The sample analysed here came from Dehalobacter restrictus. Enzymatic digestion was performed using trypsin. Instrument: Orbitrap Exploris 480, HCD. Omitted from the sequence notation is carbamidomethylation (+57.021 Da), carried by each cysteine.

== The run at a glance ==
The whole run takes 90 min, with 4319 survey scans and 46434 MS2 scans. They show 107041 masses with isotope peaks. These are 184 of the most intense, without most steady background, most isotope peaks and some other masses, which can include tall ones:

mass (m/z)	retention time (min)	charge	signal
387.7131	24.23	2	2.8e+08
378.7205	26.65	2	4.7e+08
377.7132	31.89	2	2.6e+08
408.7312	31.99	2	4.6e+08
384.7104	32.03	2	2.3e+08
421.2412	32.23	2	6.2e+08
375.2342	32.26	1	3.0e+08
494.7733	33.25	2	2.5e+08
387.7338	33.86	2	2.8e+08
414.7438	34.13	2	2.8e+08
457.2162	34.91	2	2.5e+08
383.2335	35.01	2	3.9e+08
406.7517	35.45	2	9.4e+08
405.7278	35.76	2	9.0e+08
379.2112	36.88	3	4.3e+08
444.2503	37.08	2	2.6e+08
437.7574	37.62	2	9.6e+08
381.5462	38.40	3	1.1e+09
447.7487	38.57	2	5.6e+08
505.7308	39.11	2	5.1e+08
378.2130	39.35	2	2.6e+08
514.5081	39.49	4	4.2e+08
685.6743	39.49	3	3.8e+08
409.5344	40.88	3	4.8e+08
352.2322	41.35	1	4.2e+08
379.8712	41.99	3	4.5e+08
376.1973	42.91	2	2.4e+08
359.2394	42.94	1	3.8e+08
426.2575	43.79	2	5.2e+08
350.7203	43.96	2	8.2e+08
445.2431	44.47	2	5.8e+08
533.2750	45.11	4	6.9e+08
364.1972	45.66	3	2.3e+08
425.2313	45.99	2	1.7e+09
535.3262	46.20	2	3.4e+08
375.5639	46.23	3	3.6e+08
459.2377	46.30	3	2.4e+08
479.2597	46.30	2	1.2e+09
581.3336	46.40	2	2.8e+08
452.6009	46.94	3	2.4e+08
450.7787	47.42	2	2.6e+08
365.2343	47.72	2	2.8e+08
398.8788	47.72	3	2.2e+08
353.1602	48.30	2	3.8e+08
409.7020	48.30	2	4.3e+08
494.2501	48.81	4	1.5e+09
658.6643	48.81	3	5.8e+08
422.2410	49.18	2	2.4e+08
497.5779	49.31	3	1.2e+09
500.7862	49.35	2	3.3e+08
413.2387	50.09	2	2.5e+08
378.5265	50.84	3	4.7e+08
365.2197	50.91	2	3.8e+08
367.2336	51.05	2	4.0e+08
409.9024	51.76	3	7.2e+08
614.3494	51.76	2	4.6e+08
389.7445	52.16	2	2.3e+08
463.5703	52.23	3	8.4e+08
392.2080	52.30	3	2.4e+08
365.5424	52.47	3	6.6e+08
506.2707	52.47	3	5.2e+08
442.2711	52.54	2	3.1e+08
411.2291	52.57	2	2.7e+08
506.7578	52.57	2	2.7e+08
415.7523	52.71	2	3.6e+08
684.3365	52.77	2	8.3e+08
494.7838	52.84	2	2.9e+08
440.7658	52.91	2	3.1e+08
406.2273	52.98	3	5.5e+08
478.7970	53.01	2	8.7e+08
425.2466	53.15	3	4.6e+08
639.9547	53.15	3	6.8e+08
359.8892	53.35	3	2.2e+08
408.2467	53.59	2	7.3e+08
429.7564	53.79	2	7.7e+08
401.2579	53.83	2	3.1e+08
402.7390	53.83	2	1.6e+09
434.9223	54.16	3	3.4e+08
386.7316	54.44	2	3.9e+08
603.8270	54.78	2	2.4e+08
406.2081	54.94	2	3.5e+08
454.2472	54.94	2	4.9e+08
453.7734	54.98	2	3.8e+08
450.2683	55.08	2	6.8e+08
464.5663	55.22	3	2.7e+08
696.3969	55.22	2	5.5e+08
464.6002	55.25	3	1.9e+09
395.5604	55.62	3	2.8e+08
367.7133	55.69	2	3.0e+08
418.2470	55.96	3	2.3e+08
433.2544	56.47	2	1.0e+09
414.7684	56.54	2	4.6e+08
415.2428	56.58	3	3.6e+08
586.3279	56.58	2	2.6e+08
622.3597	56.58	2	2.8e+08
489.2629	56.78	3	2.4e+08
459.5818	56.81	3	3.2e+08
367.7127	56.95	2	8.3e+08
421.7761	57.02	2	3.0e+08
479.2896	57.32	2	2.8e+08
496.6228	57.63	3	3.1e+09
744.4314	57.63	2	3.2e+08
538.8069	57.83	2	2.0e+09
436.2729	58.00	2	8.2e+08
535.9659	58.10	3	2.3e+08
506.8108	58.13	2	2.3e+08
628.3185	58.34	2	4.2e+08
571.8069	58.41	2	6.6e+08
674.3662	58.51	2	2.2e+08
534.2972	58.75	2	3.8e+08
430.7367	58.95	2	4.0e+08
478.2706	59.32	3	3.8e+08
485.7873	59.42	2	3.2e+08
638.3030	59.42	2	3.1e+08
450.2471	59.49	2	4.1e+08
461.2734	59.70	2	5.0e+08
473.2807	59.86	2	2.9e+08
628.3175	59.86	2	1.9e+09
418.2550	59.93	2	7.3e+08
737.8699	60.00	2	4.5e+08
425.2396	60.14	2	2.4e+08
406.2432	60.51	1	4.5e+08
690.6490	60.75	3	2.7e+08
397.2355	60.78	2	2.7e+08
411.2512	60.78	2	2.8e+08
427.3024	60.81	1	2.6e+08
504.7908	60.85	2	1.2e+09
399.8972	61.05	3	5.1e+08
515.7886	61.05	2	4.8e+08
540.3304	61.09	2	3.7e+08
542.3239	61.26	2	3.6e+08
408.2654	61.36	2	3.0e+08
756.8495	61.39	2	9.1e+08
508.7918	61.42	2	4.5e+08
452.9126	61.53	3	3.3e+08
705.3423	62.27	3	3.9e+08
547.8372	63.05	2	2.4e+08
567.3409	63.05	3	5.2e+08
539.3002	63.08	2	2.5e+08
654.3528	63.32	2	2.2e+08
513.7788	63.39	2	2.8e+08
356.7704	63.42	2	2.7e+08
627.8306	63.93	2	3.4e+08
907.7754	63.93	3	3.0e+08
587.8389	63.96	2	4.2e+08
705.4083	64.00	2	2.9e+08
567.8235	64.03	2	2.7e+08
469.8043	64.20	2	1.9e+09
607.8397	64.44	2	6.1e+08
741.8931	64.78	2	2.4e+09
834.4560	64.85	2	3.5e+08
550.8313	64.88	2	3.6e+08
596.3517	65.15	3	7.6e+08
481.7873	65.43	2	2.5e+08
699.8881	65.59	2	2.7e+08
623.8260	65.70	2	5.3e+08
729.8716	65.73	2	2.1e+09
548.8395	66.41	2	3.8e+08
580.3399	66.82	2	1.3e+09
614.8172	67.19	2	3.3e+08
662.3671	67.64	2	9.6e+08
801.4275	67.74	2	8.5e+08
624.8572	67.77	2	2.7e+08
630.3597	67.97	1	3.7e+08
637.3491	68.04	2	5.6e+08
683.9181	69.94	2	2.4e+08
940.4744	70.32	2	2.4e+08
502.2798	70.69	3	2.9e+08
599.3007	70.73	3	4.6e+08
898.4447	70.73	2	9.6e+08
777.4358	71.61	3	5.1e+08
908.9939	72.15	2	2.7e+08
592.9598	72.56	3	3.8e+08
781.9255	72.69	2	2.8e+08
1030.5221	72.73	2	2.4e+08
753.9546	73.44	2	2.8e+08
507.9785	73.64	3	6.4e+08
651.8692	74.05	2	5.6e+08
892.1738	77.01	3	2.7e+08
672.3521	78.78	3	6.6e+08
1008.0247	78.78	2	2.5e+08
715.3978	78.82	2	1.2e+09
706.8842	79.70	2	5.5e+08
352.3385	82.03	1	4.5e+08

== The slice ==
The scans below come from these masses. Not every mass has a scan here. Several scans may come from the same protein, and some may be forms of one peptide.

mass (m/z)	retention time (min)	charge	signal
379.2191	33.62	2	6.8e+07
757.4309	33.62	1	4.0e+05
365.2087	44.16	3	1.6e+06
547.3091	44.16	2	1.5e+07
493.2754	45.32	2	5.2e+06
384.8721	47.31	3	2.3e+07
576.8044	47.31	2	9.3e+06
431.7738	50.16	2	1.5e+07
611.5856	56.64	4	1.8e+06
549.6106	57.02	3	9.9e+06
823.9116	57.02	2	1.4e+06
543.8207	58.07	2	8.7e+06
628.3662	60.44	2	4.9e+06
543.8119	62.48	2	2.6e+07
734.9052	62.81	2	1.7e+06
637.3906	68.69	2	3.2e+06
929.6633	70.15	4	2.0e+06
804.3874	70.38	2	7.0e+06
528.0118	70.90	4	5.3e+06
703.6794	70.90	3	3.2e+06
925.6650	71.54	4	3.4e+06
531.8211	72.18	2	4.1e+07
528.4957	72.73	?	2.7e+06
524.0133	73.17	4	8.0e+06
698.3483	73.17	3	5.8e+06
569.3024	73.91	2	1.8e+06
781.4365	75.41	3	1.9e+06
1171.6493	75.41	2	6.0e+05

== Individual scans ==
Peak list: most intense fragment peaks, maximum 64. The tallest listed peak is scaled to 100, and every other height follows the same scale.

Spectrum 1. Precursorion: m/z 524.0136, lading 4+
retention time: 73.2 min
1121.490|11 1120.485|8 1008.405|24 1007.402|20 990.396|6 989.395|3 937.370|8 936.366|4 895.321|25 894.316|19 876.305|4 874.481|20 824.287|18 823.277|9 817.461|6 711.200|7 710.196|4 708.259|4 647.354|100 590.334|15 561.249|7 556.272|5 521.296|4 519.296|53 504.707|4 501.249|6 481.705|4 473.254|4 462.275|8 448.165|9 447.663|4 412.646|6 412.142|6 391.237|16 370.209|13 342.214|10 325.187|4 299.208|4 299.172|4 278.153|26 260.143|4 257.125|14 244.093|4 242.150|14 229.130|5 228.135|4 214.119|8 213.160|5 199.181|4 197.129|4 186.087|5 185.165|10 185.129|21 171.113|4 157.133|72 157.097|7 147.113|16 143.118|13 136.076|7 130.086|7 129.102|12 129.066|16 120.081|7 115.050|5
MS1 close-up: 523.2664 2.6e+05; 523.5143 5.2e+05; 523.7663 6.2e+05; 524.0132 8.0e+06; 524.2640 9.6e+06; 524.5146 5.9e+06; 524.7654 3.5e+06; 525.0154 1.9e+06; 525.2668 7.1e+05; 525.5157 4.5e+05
Best hit: ALGGEQVDAILVGGIGAGALMK with an iron(III) ion in place of three protons (+52.911 Da) (unlocalised) (strong, 90%)
Protein: Diguanylate cyclase (GQ588_12120, A0A857DJ63)
Labelled peaks:
115.050: int(GG)
129.066: int(GA)
129.102: y1-H2O
130.086: y1-NH3
143.118: int(LG-CO)
147.113: y1
157.097: int(VG)
157.133: a2
171.113: int(LG)
185.129: b2
185.165: int(LV-CO)
186.087: int(GAG)
213.160: int(LV)
214.119: int(VGG)
228.135: int(QV)
242.150: b3
244.093: int(GGE)
257.125: int(GAGA)
260.143: y2-H2O
278.153: y2
299.172: b4
391.237: y3
462.275: y4
519.296: y5
556.272: b6
590.334: y6
647.354: y7
817.461: y9
823.277: b8
874.481: y10
876.305: b9-H2O
894.316: b9
989.395: b10-H2O
1007.402: b10
1008.405: b10 isotope
1120.485: b11
1121.490: b11 isotope

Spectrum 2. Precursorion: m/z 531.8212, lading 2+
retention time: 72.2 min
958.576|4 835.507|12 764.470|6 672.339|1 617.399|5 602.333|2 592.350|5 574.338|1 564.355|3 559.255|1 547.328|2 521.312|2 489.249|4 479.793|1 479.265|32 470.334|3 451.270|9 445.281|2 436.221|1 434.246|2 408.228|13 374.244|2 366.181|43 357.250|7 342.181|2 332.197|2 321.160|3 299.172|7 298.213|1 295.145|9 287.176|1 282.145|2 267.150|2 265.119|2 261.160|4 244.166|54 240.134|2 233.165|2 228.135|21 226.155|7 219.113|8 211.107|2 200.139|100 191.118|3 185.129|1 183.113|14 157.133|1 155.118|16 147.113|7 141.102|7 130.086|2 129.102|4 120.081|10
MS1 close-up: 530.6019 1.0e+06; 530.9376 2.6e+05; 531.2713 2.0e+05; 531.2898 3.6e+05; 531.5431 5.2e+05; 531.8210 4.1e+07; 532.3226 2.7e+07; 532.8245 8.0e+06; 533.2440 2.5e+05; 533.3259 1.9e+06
Best hit: NIAFFLIPK (very strong, 99%)
Protein: CBS domain-containing protein (GQ588_09460, A0A857DHS5)
Labelled peaks:
120.081: imm(F)
129.102: y1-H2O
130.086: y1-NH3
147.113: y1
157.133: int(IA-CO)
185.129: int(IA)
191.118: int(AF-CO)
200.139: a2
211.107: b2-NH3
219.113: int(AF)
226.155: y2-H2O
228.135: b2
233.165: int(FL-CO)
244.166: y2
261.160: int(FL)
267.150: int(FF-CO)
282.145: b3-NH3
295.145: int(FF)
299.172: b3
332.197: int(IAF)
357.250: y3
366.181: int(AFF)
374.244: int(FLI)
408.228: int(FFL)
470.334: y4
479.265: int(IAFF)
521.312: int(FFLI)
617.399: y5
764.470: y6
835.507: y7

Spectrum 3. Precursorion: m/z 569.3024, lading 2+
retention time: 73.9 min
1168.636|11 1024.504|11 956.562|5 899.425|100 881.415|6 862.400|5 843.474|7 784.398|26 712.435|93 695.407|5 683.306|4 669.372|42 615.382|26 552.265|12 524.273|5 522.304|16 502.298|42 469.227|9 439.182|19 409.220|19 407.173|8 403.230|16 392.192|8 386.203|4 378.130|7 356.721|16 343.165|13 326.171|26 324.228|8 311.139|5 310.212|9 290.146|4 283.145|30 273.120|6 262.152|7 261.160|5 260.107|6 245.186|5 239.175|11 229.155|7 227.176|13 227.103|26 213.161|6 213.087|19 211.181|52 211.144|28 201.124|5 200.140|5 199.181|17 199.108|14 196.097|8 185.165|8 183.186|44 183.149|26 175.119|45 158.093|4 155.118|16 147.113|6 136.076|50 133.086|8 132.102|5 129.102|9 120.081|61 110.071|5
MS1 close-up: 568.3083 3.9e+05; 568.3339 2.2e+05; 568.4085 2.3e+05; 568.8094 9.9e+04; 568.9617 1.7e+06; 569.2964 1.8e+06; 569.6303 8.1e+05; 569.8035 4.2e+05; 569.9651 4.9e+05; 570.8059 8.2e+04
Best hit: not identified
A peptide near this m/z would explain some peaks: YFPEPDLMPLVIDR [z=3] - y1 175.119, y2 290.146, b2 311.139, y3 403.230, y4 502.298, y5 615.382, y6 712.435, y7 843.474, b7 862.400, y8 956.562, y10 1168.636

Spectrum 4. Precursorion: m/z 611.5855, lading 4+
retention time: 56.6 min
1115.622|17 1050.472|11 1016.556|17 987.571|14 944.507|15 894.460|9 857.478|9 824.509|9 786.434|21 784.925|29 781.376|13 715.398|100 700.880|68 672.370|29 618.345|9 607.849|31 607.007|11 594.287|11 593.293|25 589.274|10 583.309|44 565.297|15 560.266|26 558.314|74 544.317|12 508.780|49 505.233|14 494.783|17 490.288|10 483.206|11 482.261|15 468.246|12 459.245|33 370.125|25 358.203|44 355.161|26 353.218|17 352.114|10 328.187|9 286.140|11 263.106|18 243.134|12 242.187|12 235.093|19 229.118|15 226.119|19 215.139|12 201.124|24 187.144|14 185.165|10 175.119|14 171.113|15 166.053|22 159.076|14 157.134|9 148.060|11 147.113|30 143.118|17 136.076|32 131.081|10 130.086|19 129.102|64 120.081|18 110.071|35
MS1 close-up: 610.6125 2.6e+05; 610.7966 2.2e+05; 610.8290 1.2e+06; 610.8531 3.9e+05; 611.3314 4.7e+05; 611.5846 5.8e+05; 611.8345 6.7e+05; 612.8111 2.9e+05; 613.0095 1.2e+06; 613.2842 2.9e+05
Best hit: unassigned

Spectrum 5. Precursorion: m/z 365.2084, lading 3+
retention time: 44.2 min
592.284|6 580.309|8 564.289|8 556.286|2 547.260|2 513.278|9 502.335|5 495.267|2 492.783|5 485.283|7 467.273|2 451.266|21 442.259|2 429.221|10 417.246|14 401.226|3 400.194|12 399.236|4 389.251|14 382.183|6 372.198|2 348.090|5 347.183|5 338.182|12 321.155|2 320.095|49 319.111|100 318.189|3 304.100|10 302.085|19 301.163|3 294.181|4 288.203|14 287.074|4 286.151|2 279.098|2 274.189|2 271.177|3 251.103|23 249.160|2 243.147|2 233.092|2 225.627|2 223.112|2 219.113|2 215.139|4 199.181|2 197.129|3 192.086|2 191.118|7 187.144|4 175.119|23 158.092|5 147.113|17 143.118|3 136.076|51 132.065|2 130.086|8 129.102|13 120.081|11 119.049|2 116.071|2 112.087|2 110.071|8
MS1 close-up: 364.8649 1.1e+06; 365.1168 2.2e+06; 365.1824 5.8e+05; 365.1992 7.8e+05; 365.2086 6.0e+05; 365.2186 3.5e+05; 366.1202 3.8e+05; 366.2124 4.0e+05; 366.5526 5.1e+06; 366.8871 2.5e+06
Best hit: RSGQYITLR (very strong, 99%)
Labelled peaks:
112.087: imm(R-NH3)
136.076: imm(Y)
158.092: y1-NH3
175.119: y1
271.177: y2-NH3
288.203: y2
301.163: b3
389.251: y3
401.226: a4
429.221: b4
502.335: y4
564.289: a5
592.284: b5

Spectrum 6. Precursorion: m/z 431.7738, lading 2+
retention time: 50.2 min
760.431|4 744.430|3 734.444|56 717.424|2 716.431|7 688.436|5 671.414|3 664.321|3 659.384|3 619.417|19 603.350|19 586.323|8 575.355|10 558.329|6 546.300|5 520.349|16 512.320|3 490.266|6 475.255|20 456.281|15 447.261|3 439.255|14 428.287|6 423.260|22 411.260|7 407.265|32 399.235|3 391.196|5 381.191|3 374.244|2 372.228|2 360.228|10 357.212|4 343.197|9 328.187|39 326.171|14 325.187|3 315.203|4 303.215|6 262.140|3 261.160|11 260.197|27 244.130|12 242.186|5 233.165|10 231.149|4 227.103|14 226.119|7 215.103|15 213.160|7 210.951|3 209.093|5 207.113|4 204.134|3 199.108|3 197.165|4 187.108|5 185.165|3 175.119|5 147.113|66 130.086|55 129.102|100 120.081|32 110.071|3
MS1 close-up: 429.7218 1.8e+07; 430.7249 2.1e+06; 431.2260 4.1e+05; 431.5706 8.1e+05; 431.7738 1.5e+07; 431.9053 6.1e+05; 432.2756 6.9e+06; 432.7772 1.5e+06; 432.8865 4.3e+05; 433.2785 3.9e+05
Best hit: KDVIFLK (very strong, 99%)
Protein: CBS domain-containing protein (GQ588_09460, A0A857DHS5)
Labelled peaks:
120.081: imm(F)
129.102: y1-H2O
130.086: y1-NH3
147.113: y1
185.165: int(VI-CO)
187.108: int(DV-CO)
213.160: int(VI)
215.103: int(DV)
226.119: b2-H2O
227.103: b2-NH3
233.165: int(IF-CO)
242.186: y2-H2O
244.130: b2
260.197: y2
261.160: int(IF)
315.203: a3
325.187: b3-H2O
326.171: b3-NH3
328.187: int(DVI)
343.197: b3
360.228: int(VIF)
374.244: int(IFL)
407.265: y3
423.260: p-NH3++
428.287: a4
439.255: b4-NH3
456.281: b4
475.255: int(DVIF)
520.349: y4
575.355: a5
586.323: b5-NH3
603.350: b5
619.417: y5
688.436: a6
716.431: b6
717.424: y6-NH3
734.444: y6

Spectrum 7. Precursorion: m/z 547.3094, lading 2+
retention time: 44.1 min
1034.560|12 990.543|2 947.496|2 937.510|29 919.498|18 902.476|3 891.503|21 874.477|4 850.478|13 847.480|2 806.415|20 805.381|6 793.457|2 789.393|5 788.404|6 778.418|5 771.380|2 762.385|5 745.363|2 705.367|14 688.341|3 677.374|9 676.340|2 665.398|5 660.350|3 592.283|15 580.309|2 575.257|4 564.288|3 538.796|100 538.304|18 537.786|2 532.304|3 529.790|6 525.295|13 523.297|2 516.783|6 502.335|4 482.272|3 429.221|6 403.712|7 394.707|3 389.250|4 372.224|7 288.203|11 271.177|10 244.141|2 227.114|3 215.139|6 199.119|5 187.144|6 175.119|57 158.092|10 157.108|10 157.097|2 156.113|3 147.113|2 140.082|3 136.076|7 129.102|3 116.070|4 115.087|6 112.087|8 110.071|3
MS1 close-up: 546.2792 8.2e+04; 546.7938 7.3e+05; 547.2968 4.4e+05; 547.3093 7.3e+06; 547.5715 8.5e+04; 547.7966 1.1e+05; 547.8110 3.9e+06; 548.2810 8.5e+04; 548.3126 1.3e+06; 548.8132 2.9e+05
The same neutral mass as scan 5, at another charge and at about the same time. Shared peaks include scan 5's b4, b5, y1, y2, y3 and y4.
Best hit: RSGQYITLR (very strong, 99%)
Labelled peaks:
112.087: imm(R-NH3)
136.076: imm(Y)
157.108: y1-H2O
158.092: y1-NH3
175.119: y1
187.144: int(IT-CO)
215.139: int(IT)
227.114: b2-NH3
244.141: b2
271.177: y2-NH3
288.203: y2
372.224: y3-NH3
389.250: y3
394.707: b7-H2O++
403.712: b7++
429.221: b4
502.335: y4
538.304: p-H2O++
538.796: p-NH3++
564.288: a5
575.257: b5-NH3
592.283: b5
665.398: y5
677.374: a6
688.341: b6-NH3
705.367: b6
778.418: a7
788.404: b7-H2O
789.393: b7-NH3
793.457: y6
806.415: b7
850.478: y7
891.503: a8
902.476: b8-NH3
919.498: b8
937.510: y8

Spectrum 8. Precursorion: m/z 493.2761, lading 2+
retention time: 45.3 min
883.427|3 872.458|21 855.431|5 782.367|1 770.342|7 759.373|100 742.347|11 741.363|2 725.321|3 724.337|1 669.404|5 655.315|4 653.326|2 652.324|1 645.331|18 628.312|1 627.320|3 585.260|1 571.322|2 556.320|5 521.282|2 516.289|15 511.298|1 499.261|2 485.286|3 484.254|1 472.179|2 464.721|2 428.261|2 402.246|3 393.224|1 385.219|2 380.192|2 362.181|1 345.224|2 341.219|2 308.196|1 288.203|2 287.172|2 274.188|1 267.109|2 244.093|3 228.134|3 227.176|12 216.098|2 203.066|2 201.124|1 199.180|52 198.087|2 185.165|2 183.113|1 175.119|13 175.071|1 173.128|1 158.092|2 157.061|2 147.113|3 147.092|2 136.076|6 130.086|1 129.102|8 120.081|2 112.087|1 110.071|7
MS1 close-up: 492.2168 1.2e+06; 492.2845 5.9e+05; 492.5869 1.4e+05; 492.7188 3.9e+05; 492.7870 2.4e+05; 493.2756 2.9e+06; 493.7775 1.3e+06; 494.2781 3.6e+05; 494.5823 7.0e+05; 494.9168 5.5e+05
Best hit: LLNENNLR (very strong, 99%)
Protein: CBS domain-containing protein (GQ588_09460, A0A857DHS5)
Labelled peaks:
112.087: imm(R-NH3)
158.092: y1-NH3
175.119: y1
199.180: a2
216.098: int(NE-CO)
227.176: b2
228.134: int(LN)
244.093: int(NE)
288.203: y2
341.219: b3
380.192: y6++
385.219: y3-NH3
402.246: y3
472.179: int(NENN)
499.261: y4-NH3
516.289: y4
627.320: y5-H2O
645.331: y5
741.363: y6-H2O
742.347: y6-NH3
759.373: y6
855.431: y7-NH3
872.458: y7

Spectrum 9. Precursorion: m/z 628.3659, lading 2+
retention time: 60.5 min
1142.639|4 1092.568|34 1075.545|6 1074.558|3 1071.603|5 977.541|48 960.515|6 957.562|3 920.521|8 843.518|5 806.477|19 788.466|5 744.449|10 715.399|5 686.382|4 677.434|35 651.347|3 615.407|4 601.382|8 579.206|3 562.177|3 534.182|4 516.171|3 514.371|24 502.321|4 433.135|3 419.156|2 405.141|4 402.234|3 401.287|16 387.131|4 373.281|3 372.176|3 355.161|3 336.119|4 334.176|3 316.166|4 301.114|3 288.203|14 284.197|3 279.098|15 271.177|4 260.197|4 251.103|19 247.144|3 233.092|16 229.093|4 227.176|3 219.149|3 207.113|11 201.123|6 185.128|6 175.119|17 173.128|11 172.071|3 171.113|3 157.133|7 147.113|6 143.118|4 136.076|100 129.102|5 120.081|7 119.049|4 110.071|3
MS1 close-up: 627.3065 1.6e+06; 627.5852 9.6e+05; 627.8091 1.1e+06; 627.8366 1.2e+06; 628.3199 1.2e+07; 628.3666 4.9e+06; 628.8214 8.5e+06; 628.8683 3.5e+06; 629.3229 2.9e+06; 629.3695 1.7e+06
Best hit: IANNVEIEILK (strong, 90%)
Protein: Preprotein translocase subunit YajC (yajC, A0A857DK49)
Labelled peaks:
129.102: y1-H2O
147.113: y1
157.133: a2
185.128: b2
260.197: y2
271.177: a3
373.281: y3
502.321: y4
615.407: y5
744.449: y6
843.518: y7
957.562: y8
1071.603: y9
1142.639: y10
Probable co-eluting peptide: YDGNEYLILR [z=2] - y1 175.119, b2 279.098, y2 288.203, b3 336.119, y3 401.287, y4 514.371, b5 579.206, y5 677.434, y6 806.477, y7 920.521, y8 977.541, y9 1092.568

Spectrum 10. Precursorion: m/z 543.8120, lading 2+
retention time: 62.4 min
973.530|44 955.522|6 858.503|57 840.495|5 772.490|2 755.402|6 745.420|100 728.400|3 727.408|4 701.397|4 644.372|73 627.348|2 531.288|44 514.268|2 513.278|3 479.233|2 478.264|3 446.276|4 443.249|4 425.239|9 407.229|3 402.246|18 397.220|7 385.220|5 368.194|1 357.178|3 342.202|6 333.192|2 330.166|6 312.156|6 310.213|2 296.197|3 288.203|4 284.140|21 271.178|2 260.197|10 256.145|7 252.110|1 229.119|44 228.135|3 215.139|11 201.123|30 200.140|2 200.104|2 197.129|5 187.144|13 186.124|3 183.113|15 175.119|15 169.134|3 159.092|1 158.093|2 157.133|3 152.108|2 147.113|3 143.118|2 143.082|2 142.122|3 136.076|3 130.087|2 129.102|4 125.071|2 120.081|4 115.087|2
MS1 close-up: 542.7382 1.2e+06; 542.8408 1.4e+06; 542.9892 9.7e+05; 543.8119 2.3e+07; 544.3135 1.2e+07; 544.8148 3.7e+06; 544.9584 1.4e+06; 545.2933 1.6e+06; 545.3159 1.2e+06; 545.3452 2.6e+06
Best hit: LDLTLENLR (very strong, 99%)
Protein: NADH-quinone oxidoreductase subunit C (GQ588_08600, A0A857DKM1)
Labelled peaks:
158.093: y1-NH3
175.119: y1
187.144: int(LT-CO)
197.129: int(LT-H2O)
200.140: int(NL-CO)
201.123: a2
215.139: int(LT)
228.135: int(NL)
229.119: b2
271.178: y2-NH3
288.203: y2
312.156: int(DLT-H2O)
330.166: int(DLT)
342.202: b3
357.178: int(LEN)
385.220: y3-NH3
402.246: y3
425.239: b4-H2O
443.249: b4
478.264: y8-H2O++
513.278: y4-H2O
531.288: y4
627.348: y5-NH3
644.372: y5
727.408: y6-H2O
728.400: y6-NH3
745.420: y6
840.495: y7-H2O
858.503: y7
955.522: y8-H2O
973.530: y8

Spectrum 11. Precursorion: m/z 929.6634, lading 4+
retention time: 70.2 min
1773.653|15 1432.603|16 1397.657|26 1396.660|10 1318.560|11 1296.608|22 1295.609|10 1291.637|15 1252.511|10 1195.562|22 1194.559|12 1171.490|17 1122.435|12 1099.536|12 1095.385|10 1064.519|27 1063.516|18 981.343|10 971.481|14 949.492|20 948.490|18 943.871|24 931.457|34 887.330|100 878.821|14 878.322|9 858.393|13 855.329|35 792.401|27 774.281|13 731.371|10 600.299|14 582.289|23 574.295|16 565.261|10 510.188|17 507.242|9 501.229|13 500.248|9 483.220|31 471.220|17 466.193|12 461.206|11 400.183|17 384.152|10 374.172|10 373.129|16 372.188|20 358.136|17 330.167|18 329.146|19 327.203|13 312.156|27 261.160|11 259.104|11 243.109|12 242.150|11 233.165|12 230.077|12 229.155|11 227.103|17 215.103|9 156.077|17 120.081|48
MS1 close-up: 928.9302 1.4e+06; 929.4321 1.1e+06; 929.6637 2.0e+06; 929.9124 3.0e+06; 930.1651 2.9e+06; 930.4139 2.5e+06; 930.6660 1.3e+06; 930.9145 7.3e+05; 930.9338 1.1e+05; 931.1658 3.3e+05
Best hit: VDNATVSGNIQLFLDNQLPEFSAM[Oxidation]NSCSHHGCH (very strong, 99%)
Protein: Diguanylate cyclase (GQ588_12120, A0A857DJ63)
Labelled peaks:
120.081: imm(F)
156.077: y1
215.103: b2
227.103: int(PE)
230.077: int(DN)
233.165: int(LF-CO)
242.150: int(IQ)
243.109: int(NQ)
259.104: int(SGN)
261.160: int(LF)
329.146: b3
358.136: int(DNQ)
372.188: a4
373.129: y3
374.172: int(PEF)
400.183: b4
461.206: int(PEFS)
471.220: int(LDNQ)
483.220: b5-H2O
501.229: b5
510.188: y4
582.289: b6-H2O
600.299: b6
774.281: y13++
855.329: y15-CH4SO++
858.393: b9
878.322: y15-H2O++
878.821: y15-NH3++
887.330: y15++
943.871: y16++
971.481: b10
981.343: y8
1095.385: y9
1099.536: b11
1122.435: y19++
1252.511: y21++
1773.653: y15

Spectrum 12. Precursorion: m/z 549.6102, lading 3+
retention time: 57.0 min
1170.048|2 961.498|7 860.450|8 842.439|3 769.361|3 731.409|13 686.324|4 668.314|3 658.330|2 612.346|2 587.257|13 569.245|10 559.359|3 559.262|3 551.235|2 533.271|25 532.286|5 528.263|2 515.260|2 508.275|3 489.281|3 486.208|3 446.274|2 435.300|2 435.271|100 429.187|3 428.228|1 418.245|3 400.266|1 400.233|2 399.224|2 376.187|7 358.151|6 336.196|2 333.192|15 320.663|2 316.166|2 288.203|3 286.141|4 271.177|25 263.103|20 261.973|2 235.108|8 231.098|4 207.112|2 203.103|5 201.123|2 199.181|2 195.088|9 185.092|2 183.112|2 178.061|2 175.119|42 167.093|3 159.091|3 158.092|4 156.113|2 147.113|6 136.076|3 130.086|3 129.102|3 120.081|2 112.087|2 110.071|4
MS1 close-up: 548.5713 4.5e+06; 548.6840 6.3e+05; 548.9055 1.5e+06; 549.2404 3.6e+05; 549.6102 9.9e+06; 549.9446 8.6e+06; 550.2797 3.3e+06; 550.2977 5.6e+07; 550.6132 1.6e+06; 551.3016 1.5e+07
Best hit: GHYAGTVTEGDLLWK (very strong, 99%)
Protein: CBS domain-containing protein (GQ588_09460, A0A857DHS5)
Labelled peaks:
110.071: imm(H)
129.102: y1-H2O
130.086: y1-NH3
136.076: imm(Y)
147.113: y1
159.091: imm(W)
167.093: a2
195.088: b2
286.141: int(GDL)
316.166: y2-NH3
333.192: y2
358.151: b3
399.224: int(GDLL)
429.187: b4
446.274: y3
486.208: b5
559.262: a6
559.359: y4
569.245: b6-H2O
587.257: b6
658.330: a7
668.314: b7-H2O
686.324: b7
731.409: y6
769.361: b8-H2O
842.439: y7-H2O
860.450: y7
961.498: y8

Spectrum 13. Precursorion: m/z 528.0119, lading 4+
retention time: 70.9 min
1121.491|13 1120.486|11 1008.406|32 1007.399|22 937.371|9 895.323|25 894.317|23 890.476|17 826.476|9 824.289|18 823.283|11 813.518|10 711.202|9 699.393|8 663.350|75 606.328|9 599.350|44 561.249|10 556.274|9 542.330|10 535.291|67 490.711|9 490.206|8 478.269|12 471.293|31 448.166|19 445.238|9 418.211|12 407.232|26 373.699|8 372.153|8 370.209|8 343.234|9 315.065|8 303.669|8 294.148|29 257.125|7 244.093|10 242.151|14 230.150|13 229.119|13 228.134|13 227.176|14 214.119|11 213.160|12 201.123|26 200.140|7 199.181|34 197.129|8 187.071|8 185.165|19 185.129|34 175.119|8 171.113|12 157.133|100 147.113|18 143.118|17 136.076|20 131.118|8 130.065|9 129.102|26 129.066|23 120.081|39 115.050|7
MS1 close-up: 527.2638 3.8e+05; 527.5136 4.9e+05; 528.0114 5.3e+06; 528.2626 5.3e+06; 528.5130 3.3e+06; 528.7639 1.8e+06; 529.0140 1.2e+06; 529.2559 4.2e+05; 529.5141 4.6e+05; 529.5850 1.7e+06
Compared with scan 1, this peptide measures about 15.99 Da heavier. The peaks in common include that scan's b2, b3, b6, b8, b9, b10, b11 and y1. Shifted by that mass: that scan's y2 to 294.148, y3 to 407.232, y4 to 478.269, y5 to 535.291, y6 to 606.328.
Best hit: ALGGEQVDAILVGGIGAGALM[Oxidation]K + an iron(III) ion in place of three protons (+52.911 Da) (site open) (strong, 90%)
Protein: Diguanylate cyclase (GQ588_12120, A0A857DJ63)
Labelled peaks:
115.050: int(GG)
129.066: int(GA)
129.102: y1-H2O
143.118: int(LG-CO)
147.113: y1
157.133: a2
171.113: int(LG)
185.129: b2
185.165: int(LV-CO)
187.071: int(GE)
199.181: int(IL-CO)
200.140: int(QV-CO)
213.160: int(LV)
214.119: int(VGG)
227.176: int(IL)
228.134: int(QV)
230.150: y2-CH4SO
242.151: b3
244.093: int(GGE)
257.125: int(GAGA)
294.148: y2
303.669: y6++
343.234: y3-CH4SO
372.153: int(GGEQ)
407.232: y3
471.293: y5-CH4SO
478.269: y4
535.291: y5
542.330: y6-CH4SO
556.274: b6
599.350: y7-CH4SO
606.328: y6
663.350: y7
823.283: b8
826.476: y10-CH4SO
890.476: y10
894.317: b9
895.323: b9 isotope
1007.399: b10
1120.486: b11
1121.491: b11 isotope

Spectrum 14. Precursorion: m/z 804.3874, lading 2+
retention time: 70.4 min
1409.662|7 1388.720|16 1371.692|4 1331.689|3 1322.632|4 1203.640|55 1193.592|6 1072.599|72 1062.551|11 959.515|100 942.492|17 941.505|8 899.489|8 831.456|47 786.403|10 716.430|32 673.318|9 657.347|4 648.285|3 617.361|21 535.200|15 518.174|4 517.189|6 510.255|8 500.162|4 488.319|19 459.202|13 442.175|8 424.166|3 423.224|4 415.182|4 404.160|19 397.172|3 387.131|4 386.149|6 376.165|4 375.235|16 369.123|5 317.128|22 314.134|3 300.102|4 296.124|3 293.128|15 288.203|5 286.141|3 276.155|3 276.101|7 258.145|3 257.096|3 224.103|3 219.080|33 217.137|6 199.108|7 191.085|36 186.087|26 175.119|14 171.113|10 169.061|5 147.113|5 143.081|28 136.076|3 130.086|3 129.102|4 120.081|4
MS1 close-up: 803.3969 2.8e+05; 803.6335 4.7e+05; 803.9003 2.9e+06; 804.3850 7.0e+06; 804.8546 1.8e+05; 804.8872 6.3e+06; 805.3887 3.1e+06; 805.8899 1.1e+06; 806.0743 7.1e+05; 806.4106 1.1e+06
Best hit: TPSEMYLLYSFEK (strong, 90%)
Protein: NADH-quinone oxidoreductase subunit C (GQ588_08600, A0A857DKM1)
Labelled peaks:
120.081: imm(F)
129.102: y1-H2O
130.086: y1-NH3
136.076: imm(Y)
147.113: y1
171.113: a2
199.108: b2
258.145: a3
276.155: y2
286.141: b3
397.172: b4-H2O
415.182: b4
423.224: y3
510.255: y4
673.318: y5
786.403: y6
899.489: y7
1062.551: y8
1193.592: y9
1322.632: y10
1409.662: y11

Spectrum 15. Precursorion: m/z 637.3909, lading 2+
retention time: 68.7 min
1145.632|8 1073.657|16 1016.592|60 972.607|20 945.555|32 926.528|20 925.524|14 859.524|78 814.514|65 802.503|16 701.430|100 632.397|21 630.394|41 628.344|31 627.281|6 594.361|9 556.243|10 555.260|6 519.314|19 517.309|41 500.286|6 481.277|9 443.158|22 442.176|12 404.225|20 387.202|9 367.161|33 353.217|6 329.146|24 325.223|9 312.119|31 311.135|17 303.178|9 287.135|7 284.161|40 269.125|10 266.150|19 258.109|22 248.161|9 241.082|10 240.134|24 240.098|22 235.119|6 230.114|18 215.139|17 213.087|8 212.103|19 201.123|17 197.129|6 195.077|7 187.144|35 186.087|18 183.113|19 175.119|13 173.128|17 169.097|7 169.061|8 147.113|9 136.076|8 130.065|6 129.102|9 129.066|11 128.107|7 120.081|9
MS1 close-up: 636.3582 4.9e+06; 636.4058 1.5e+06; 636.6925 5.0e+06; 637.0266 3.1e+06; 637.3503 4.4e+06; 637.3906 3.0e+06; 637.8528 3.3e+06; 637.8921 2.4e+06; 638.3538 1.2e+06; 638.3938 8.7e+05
Best hit: VTTIGGILGTITK (very strong, 99%)
Protein: Preprotein translocase subunit YajC (yajC, A0A857DK49)
Labelled peaks:
129.102: y1-H2O
147.113: y1
173.128: a2
183.113: b2-H2O
201.123: b2
248.161: y2
284.161: b3-H2O
519.314: y5
632.397: y6
802.503: y8
859.524: y9
972.607: y10
1073.657: y11
Probable co-eluting peptide: QEAMLAILTGAR [z=2] - y1 175.119, b2 258.109, y3 303.178, b3 329.146, y4 404.225, y5 517.309, y6 630.394, y7 701.430, y8 814.514, y9 945.555, y10 1016.592, y11 1145.632

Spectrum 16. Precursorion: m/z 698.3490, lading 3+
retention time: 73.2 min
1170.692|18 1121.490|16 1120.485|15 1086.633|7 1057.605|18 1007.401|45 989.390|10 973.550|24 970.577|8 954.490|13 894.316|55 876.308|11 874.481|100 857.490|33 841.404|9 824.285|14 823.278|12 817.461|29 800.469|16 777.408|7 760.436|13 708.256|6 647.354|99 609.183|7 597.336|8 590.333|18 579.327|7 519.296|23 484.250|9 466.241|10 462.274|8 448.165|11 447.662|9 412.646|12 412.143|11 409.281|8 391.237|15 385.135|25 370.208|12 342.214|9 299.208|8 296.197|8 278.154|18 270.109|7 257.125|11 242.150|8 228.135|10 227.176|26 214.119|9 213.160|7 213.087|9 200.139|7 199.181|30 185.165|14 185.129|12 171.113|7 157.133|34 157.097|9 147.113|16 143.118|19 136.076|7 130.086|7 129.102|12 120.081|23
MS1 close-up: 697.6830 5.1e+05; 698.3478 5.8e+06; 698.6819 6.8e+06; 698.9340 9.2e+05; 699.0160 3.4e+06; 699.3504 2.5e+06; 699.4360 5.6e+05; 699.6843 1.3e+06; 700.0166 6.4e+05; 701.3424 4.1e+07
Same neutral mass as scan 1, at another charge and at about the same time. A modification may sit on another residue here, which would move the fragments between the two sites. Recurring here: that scan's y2, y3, y4, y5, y6, y7, y9 and y10.
Best hit: ALGGEQVDAILVGGIGAGALMK with an iron(III) ion in place of three protons (+52.911 Da) (unlocalised) (strong, 90%)
Protein: Diguanylate cyclase (GQ588_12120, A0A857DJ63)
Labelled peaks:
129.102: y1-H2O
130.086: y1-NH3
143.118: int(LG-CO)
147.113: y1
157.097: int(VG)
157.133: a2
171.113: int(LG)
185.129: b2
185.165: int(LV-CO)
199.181: int(IL-CO)
200.139: int(QV-CO)
213.160: int(LV)
214.119: int(VGG)
227.176: int(IL)
228.135: int(QV)
242.150: b3
257.125: int(GAGA)
278.154: y2
391.237: y3
462.274: y4
519.296: y5
590.333: y6
609.183: b6
647.354: y7
708.256: b7
760.436: y8
817.461: y9
823.278: b8
874.481: y10
876.308: b9-H2O
894.316: b9
973.550: y11
989.390: b10-H2O
1007.401: b10
1086.633: y12
1120.485: b11
1121.490: b11 isotope

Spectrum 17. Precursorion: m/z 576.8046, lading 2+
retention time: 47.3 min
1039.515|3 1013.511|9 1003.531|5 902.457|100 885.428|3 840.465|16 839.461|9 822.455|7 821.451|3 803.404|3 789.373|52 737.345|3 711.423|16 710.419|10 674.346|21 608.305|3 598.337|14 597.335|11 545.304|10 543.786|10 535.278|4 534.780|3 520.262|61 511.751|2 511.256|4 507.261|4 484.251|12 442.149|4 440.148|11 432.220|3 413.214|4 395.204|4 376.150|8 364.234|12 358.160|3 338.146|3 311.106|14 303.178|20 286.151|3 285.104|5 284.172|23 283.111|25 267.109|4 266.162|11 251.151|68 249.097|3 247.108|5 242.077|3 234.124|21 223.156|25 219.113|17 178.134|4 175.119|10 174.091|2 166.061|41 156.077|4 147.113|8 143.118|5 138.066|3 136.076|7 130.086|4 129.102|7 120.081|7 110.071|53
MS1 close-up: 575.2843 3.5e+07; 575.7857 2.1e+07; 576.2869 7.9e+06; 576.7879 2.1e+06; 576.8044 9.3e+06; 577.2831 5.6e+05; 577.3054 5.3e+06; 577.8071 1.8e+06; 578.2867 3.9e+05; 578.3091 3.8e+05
Best hit: IHLDEIEQR (very strong, 99%)
Protein: CBS domain-containing protein (GQ588_09460, A0A857DHS5)
Labelled peaks:
110.071: imm(H)
175.119: y1
223.156: a2
251.151: b2
286.151: y2-NH3
303.178: y2
358.160: int(LDE)
364.234: b3
432.220: y3
511.256: y8-H2O++
511.751: y8-NH3++
520.262: y8++
545.304: y4
608.305: b5
674.346: y5
789.373: y6
885.428: y7-NH3
902.457: y7
1039.515: y8

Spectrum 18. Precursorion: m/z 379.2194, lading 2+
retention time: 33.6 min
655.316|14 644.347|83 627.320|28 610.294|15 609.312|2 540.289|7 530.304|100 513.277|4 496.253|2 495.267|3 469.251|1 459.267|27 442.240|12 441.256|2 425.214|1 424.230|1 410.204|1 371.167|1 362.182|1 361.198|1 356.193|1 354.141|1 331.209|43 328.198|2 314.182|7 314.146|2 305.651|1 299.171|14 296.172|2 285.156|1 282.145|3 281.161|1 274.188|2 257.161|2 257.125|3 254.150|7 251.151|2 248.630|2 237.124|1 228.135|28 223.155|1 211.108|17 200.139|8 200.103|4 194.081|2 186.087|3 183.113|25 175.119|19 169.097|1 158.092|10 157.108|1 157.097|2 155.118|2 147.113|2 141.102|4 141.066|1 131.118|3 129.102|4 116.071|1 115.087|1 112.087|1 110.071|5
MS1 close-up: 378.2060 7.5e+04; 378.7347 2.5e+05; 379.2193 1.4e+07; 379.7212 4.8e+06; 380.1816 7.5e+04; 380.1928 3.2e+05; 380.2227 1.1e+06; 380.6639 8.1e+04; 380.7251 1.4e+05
Best hit: LNAQGVR (very strong, 99%)
Protein: Diguanylate cyclase (GQ588_12120, A0A857DJ63)
Labelled peaks:
112.087: imm(R-NH3)
129.102: int(GV-CO)
157.097: int(GV)
157.108: y1-H2O
158.092: y1-NH3
175.119: y1
186.087: int(NA)
200.103: int(AQ)
200.139: a2
211.108: b2-NH3
228.135: b2
257.125: int(AQG)
257.161: y2-NH3
274.188: y2
281.161: b3-H2O
282.145: b3-NH3
285.156: int(QGV)
299.171: b3
314.146: int(NAQ)
314.182: y3-NH3
331.209: y3
356.193: int(AQGV)
371.167: int(NAQG)
410.204: b4-NH3
441.256: y4-H2O
442.240: y4-NH3
459.267: y4
513.277: y5-NH3
530.304: y5
627.320: y6-NH3
644.347: y6

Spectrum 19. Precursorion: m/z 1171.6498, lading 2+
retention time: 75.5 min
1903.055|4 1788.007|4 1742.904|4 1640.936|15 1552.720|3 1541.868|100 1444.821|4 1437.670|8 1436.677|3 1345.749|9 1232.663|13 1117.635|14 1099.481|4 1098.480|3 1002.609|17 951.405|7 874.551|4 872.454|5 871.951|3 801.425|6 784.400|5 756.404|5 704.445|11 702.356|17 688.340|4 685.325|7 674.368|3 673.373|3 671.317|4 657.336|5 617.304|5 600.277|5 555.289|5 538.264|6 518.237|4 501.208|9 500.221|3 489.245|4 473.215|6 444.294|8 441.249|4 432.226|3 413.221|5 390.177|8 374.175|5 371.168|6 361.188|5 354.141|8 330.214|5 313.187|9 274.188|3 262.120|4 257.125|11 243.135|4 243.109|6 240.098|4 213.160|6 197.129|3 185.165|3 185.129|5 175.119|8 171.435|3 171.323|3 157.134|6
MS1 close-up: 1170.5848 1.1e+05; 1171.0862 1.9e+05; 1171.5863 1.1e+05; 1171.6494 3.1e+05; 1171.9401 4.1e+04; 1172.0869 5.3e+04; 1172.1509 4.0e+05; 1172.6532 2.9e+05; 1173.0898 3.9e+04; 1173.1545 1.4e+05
Best hit: AIQQNFVPVIDDQGIFIGIVR (very strong, 99%)
Protein: CBS domain-containing protein (GQ588_09460, A0A857DHS5)
Labelled peaks:
157.134: a2
175.119: y1
185.129: b2
185.165: int(VI-CO)
197.129: int(VP)
213.160: int(VI)
243.109: int(QN)
257.125: int(QQ)
262.120: int(NF)
274.188: y2
313.187: b3
361.188: int(NFV)
371.168: int(QQN)
390.177: int(QNF)
441.249: b4
444.294: y4
489.245: int(QNFV)
518.237: int(QQNF)
538.264: b5-NH3
555.289: b5
673.373: y12++
685.325: b6-NH3
702.356: b6
704.445: y6
784.400: b7-NH3
801.425: b7
874.551: y8
1002.609: y9
1117.635: y10
1232.663: y11
1345.749: y12
1444.821: y13
1541.868: y14
1640.936: y15
1788.007: y16

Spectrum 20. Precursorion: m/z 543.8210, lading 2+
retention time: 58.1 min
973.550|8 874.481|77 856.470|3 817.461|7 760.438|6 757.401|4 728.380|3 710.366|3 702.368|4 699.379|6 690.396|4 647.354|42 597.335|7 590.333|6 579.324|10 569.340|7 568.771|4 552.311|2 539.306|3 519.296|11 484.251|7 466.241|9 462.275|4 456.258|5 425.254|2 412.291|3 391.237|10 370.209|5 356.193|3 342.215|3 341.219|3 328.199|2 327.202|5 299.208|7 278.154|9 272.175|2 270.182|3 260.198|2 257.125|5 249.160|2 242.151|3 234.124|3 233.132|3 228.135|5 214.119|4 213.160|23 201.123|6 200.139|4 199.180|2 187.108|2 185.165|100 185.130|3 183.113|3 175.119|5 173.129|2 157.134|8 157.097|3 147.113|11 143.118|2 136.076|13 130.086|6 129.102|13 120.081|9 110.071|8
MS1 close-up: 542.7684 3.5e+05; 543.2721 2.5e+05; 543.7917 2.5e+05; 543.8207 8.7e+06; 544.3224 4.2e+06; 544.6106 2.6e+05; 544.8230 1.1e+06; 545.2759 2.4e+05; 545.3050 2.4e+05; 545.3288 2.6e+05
Relative to scan 16, this peptide measures about 1006.40 Da lighter. Shared peaks include scan 16's y4, y5, y6, y7, y8, y9, y10 and y11.
Best hit: LVGGIGAGALMK (very strong, 99%)
Protein: Diguanylate cyclase (GQ588_12120, A0A857DJ63)
Labelled peaks:
129.102: y1-H2O
130.086: y1-NH3
147.113: y1
157.097: int(VG)
157.134: int(AL-CO)
185.130: int(AL)
185.165: a2
213.160: b2
214.119: int(VGG)
228.135: int(GGI)
242.151: int(IGA)
257.125: int(GAGA)
270.182: b3
278.154: y2
299.208: a4
327.202: b4
391.237: y3
462.275: y4
519.296: y5
590.333: y6
647.354: y7
760.438: y8
817.461: y9
874.481: y10
973.550: y11

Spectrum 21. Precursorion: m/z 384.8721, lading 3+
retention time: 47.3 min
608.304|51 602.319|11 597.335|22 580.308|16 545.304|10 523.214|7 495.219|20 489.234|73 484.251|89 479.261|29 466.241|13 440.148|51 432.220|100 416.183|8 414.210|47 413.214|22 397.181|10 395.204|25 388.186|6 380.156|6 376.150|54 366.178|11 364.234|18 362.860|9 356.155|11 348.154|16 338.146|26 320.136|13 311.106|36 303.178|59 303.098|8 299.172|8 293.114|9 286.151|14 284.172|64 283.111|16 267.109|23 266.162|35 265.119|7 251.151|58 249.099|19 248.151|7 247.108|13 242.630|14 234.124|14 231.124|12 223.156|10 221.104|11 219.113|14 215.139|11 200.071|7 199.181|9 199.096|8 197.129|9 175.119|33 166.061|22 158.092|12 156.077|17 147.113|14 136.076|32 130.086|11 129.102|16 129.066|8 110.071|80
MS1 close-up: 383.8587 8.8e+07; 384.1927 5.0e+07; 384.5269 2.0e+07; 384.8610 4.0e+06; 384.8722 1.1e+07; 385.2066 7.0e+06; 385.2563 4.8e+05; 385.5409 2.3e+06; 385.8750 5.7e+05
Same neutral mass as scan 17, at another charge and at about the same time. The peaks in common include that scan's b2, b3, b5, y1, y2, y3 and y4.
Best hit: IHLDEIEQR (very strong, 99%)
Protein: CBS domain-containing protein (GQ588_09460, A0A857DHS5)
Labelled peaks:
110.071: imm(H)
158.092: y1-NH3
175.119: y1
223.156: a2
251.151: b2
286.151: y2-NH3
303.178: y2
364.234: b3
366.178: int(HLD)
414.210: y3-H2O
432.220: y3
479.261: b4
495.219: int(HLDE)
545.304: y4
580.308: a5
608.304: b5

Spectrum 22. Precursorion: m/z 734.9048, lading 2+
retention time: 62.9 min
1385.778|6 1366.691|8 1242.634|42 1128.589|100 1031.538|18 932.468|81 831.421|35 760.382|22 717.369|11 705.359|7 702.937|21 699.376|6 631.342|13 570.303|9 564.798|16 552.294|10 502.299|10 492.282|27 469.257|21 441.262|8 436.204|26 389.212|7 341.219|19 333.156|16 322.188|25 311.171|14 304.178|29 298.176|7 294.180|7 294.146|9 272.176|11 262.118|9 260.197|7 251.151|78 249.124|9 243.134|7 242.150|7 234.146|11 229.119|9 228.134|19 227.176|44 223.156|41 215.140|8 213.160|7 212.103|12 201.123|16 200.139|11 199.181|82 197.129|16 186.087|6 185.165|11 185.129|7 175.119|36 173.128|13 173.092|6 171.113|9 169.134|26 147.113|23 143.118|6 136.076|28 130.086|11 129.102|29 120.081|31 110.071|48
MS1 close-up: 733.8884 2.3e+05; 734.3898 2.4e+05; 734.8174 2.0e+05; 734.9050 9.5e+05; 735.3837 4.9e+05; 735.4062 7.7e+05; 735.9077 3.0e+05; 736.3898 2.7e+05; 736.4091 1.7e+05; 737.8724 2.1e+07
Best hit: IINPVTAEELVDR (very strong, 99%)
Protein: NADH-quinone oxidoreductase subunit C (GQ588_08600, A0A857DKM1)
Labelled peaks:
175.119: y1
199.181: a2
227.176: b2
298.176: int(PVT)
311.171: int(NPV)
341.219: b3
389.212: y3
502.299: y4
564.798: y10++
631.342: y5
760.382: y6
831.421: y7
932.468: y8
1031.538: y9
1128.589: y10
1242.634: y11

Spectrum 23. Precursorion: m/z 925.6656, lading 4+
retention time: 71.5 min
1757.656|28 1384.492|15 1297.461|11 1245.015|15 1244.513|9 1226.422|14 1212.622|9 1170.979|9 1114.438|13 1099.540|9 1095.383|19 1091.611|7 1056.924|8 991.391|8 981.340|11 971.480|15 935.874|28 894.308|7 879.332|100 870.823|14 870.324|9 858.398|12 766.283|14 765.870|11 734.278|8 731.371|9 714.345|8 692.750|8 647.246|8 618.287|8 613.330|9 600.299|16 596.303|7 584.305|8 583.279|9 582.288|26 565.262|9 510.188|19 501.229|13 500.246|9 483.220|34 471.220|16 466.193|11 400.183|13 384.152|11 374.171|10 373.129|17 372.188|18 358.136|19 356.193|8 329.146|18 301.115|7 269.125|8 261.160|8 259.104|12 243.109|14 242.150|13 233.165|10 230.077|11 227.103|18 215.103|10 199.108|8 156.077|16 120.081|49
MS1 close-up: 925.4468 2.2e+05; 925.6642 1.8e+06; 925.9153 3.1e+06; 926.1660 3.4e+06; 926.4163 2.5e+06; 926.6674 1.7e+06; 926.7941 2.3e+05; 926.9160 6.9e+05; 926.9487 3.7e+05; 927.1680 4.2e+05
Compared with scan 11, the neutral mass is about 15.99 Da lighter. Recurring here: that scan's b9, b10, b11, y1, y3, y4, y8 and y9. Moved by the same mass, divided by the ion's charge: that scan's y13++ to 766.283, y15 to 1757.656, y15++ to 879.332, y16++ to 935.874, y19++ to 1114.438.
Best hit: VDNATVSGNIQLFLDNQLPEFSAMNSCSHHGCH (very strong, 99%)
Protein: Diguanylate cyclase (GQ588_12120, A0A857DJ63)
Labelled peaks:
120.081: imm(F)
156.077: y1
199.108: int(PE-CO)
215.103: b2
227.103: int(PE)
230.077: int(DN)
233.165: int(LF-CO)
242.150: int(IQ)
243.109: int(NQ)
259.104: int(SGN)
261.160: int(LF)
301.115: int(DNA)
329.146: b3
356.193: int(NIQ)
358.136: int(DNQ)
372.188: a4
373.129: y3
374.171: int(PEF)
400.183: b4
471.220: int(LDNQ)
483.220: b5-H2O
501.229: b5
510.188: y4
582.288: b6-H2O
600.299: b6
647.246: y5
692.750: y12++
734.278: y6
766.283: y13++
858.398: b9
870.324: y15-H2O++
870.823: y15-NH3++
879.332: y15++
894.308: y7
935.874: y16++
971.480: b10
981.340: y8
991.391: y17-NH3++
1056.924: y18++
1095.383: y9
1099.540: b11
1114.438: y19++
1170.979: y20++
1212.622: b12
1226.422: y10
1244.513: y21++
1245.015: y21++ isotope
1297.461: y11
1384.492: y12
1757.656: y15

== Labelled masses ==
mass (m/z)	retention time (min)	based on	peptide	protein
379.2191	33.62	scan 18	LNAQGVR	Diguanylate cyclase (A0A857DJ63)
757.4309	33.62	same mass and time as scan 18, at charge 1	LNAQGVR	Diguanylate cyclase (A0A857DJ63)
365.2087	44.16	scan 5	RSGQYITLR	-
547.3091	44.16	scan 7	RSGQYITLR	-
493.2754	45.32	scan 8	LLNENNLR	CBS domain-containing protein (A0A857DHS5)
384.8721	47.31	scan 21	IHLDEIEQR	CBS domain-containing protein (A0A857DHS5)
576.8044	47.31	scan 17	IHLDEIEQR	CBS domain-containing protein (A0A857DHS5)
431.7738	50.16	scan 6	KDVIFLK	CBS domain-containing protein (A0A857DHS5)
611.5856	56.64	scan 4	not assigned	-
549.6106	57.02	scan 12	GHYAGTVTEGDLLWK	CBS domain-containing protein (A0A857DHS5)
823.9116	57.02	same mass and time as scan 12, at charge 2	GHYAGTVTEGDLLWK	CBS domain-containing protein (A0A857DHS5)
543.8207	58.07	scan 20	LVGGIGAGALMK	Diguanylate cyclase (A0A857DJ63)
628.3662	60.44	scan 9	IANNVEIEILK	yajC
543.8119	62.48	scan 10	LDLTLENLR	NADH-quinone oxidoreductase subunit C (A0A857DKM1)
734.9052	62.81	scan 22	IINPVTAEELVDR	NADH-quinone oxidoreductase subunit C (A0A857DKM1)
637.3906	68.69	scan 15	VTTIGGILGTITK	yajC
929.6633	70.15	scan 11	VDNATVSGNIQLFLDNQLPEFSAM[Oxidation]NSCSHHGCH	Diguanylate cyclase (A0A857DJ63)
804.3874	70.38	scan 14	TPSEMYLLYSFEK	NADH-quinone oxidoreductase subunit C (A0A857DKM1)
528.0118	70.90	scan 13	ALGGEQVDAILVGGIGAGALM[Oxidation]K with an iron(III) ion in place of three protons (+52.911 Da) (unlocalised)	Diguanylate cyclase (A0A857DJ63)
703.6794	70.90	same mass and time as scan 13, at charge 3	ALGGEQVDAILVGGIGAGALM[Oxidation]K and an iron(III) ion in place of three protons (+52.911 Da), position not fixed by the fragments	Diguanylate cyclase (A0A857DJ63)
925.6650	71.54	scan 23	VDNATVSGNIQLFLDNQLPEFSAMNSCSHHGCH	Diguanylate cyclase (A0A857DJ63)
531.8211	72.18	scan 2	NIAFFLIPK	CBS domain-containing protein (A0A857DHS5)
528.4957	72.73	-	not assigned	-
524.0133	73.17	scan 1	ALGGEQVDAILVGGIGAGALMK plus an iron(III) ion in place of three protons (+52.911 Da), site not determined	Diguanylate cyclase (A0A857DJ63)
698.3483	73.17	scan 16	ALGGEQVDAILVGGIGAGALMK + an iron(III) ion in place of three protons (+52.911 Da) (site open)	Diguanylate cyclase (A0A857DJ63)
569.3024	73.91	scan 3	not assigned	-
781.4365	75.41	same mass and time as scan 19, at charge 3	AIQQNFVPVIDDQGIFIGIVR	CBS domain-containing protein (A0A857DHS5)
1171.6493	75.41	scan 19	AIQQNFVPVIDDQGIFIGIVR	CBS domain-containing protein (A0A857DHS5)

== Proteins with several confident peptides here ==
- Scans 1, 11, 13, 16, 18, 20 and 23: 4 peptides of Diguanylate cyclase (GQ588_12120, A0A857DJ63). These scans cover residues 57-85 and 89-121 of its 121 residues.
- Scans 2, 6, 8, 12, 17, 19 and 21: 6 peptides of CBS domain-containing protein (GQ588_09460, A0A857DHS5). These scans cover residues 3-18, 45-59, 74-82, 101-121 and 132-139 of its 141 residues.
- Scans 9 and 15: 2 peptides of Preprotein translocase subunit YajC (yajC, A0A857DK49). These scans cover residues 46-58 and 68-78 of its 121 residues.
- Scans 10, 14 and 22: 3 peptides of NADH-quinone oxidoreductase subunit C (GQ588_08600, A0A857DKM1). These scans cover residues 5-17 and 36-57 of its 120 residues.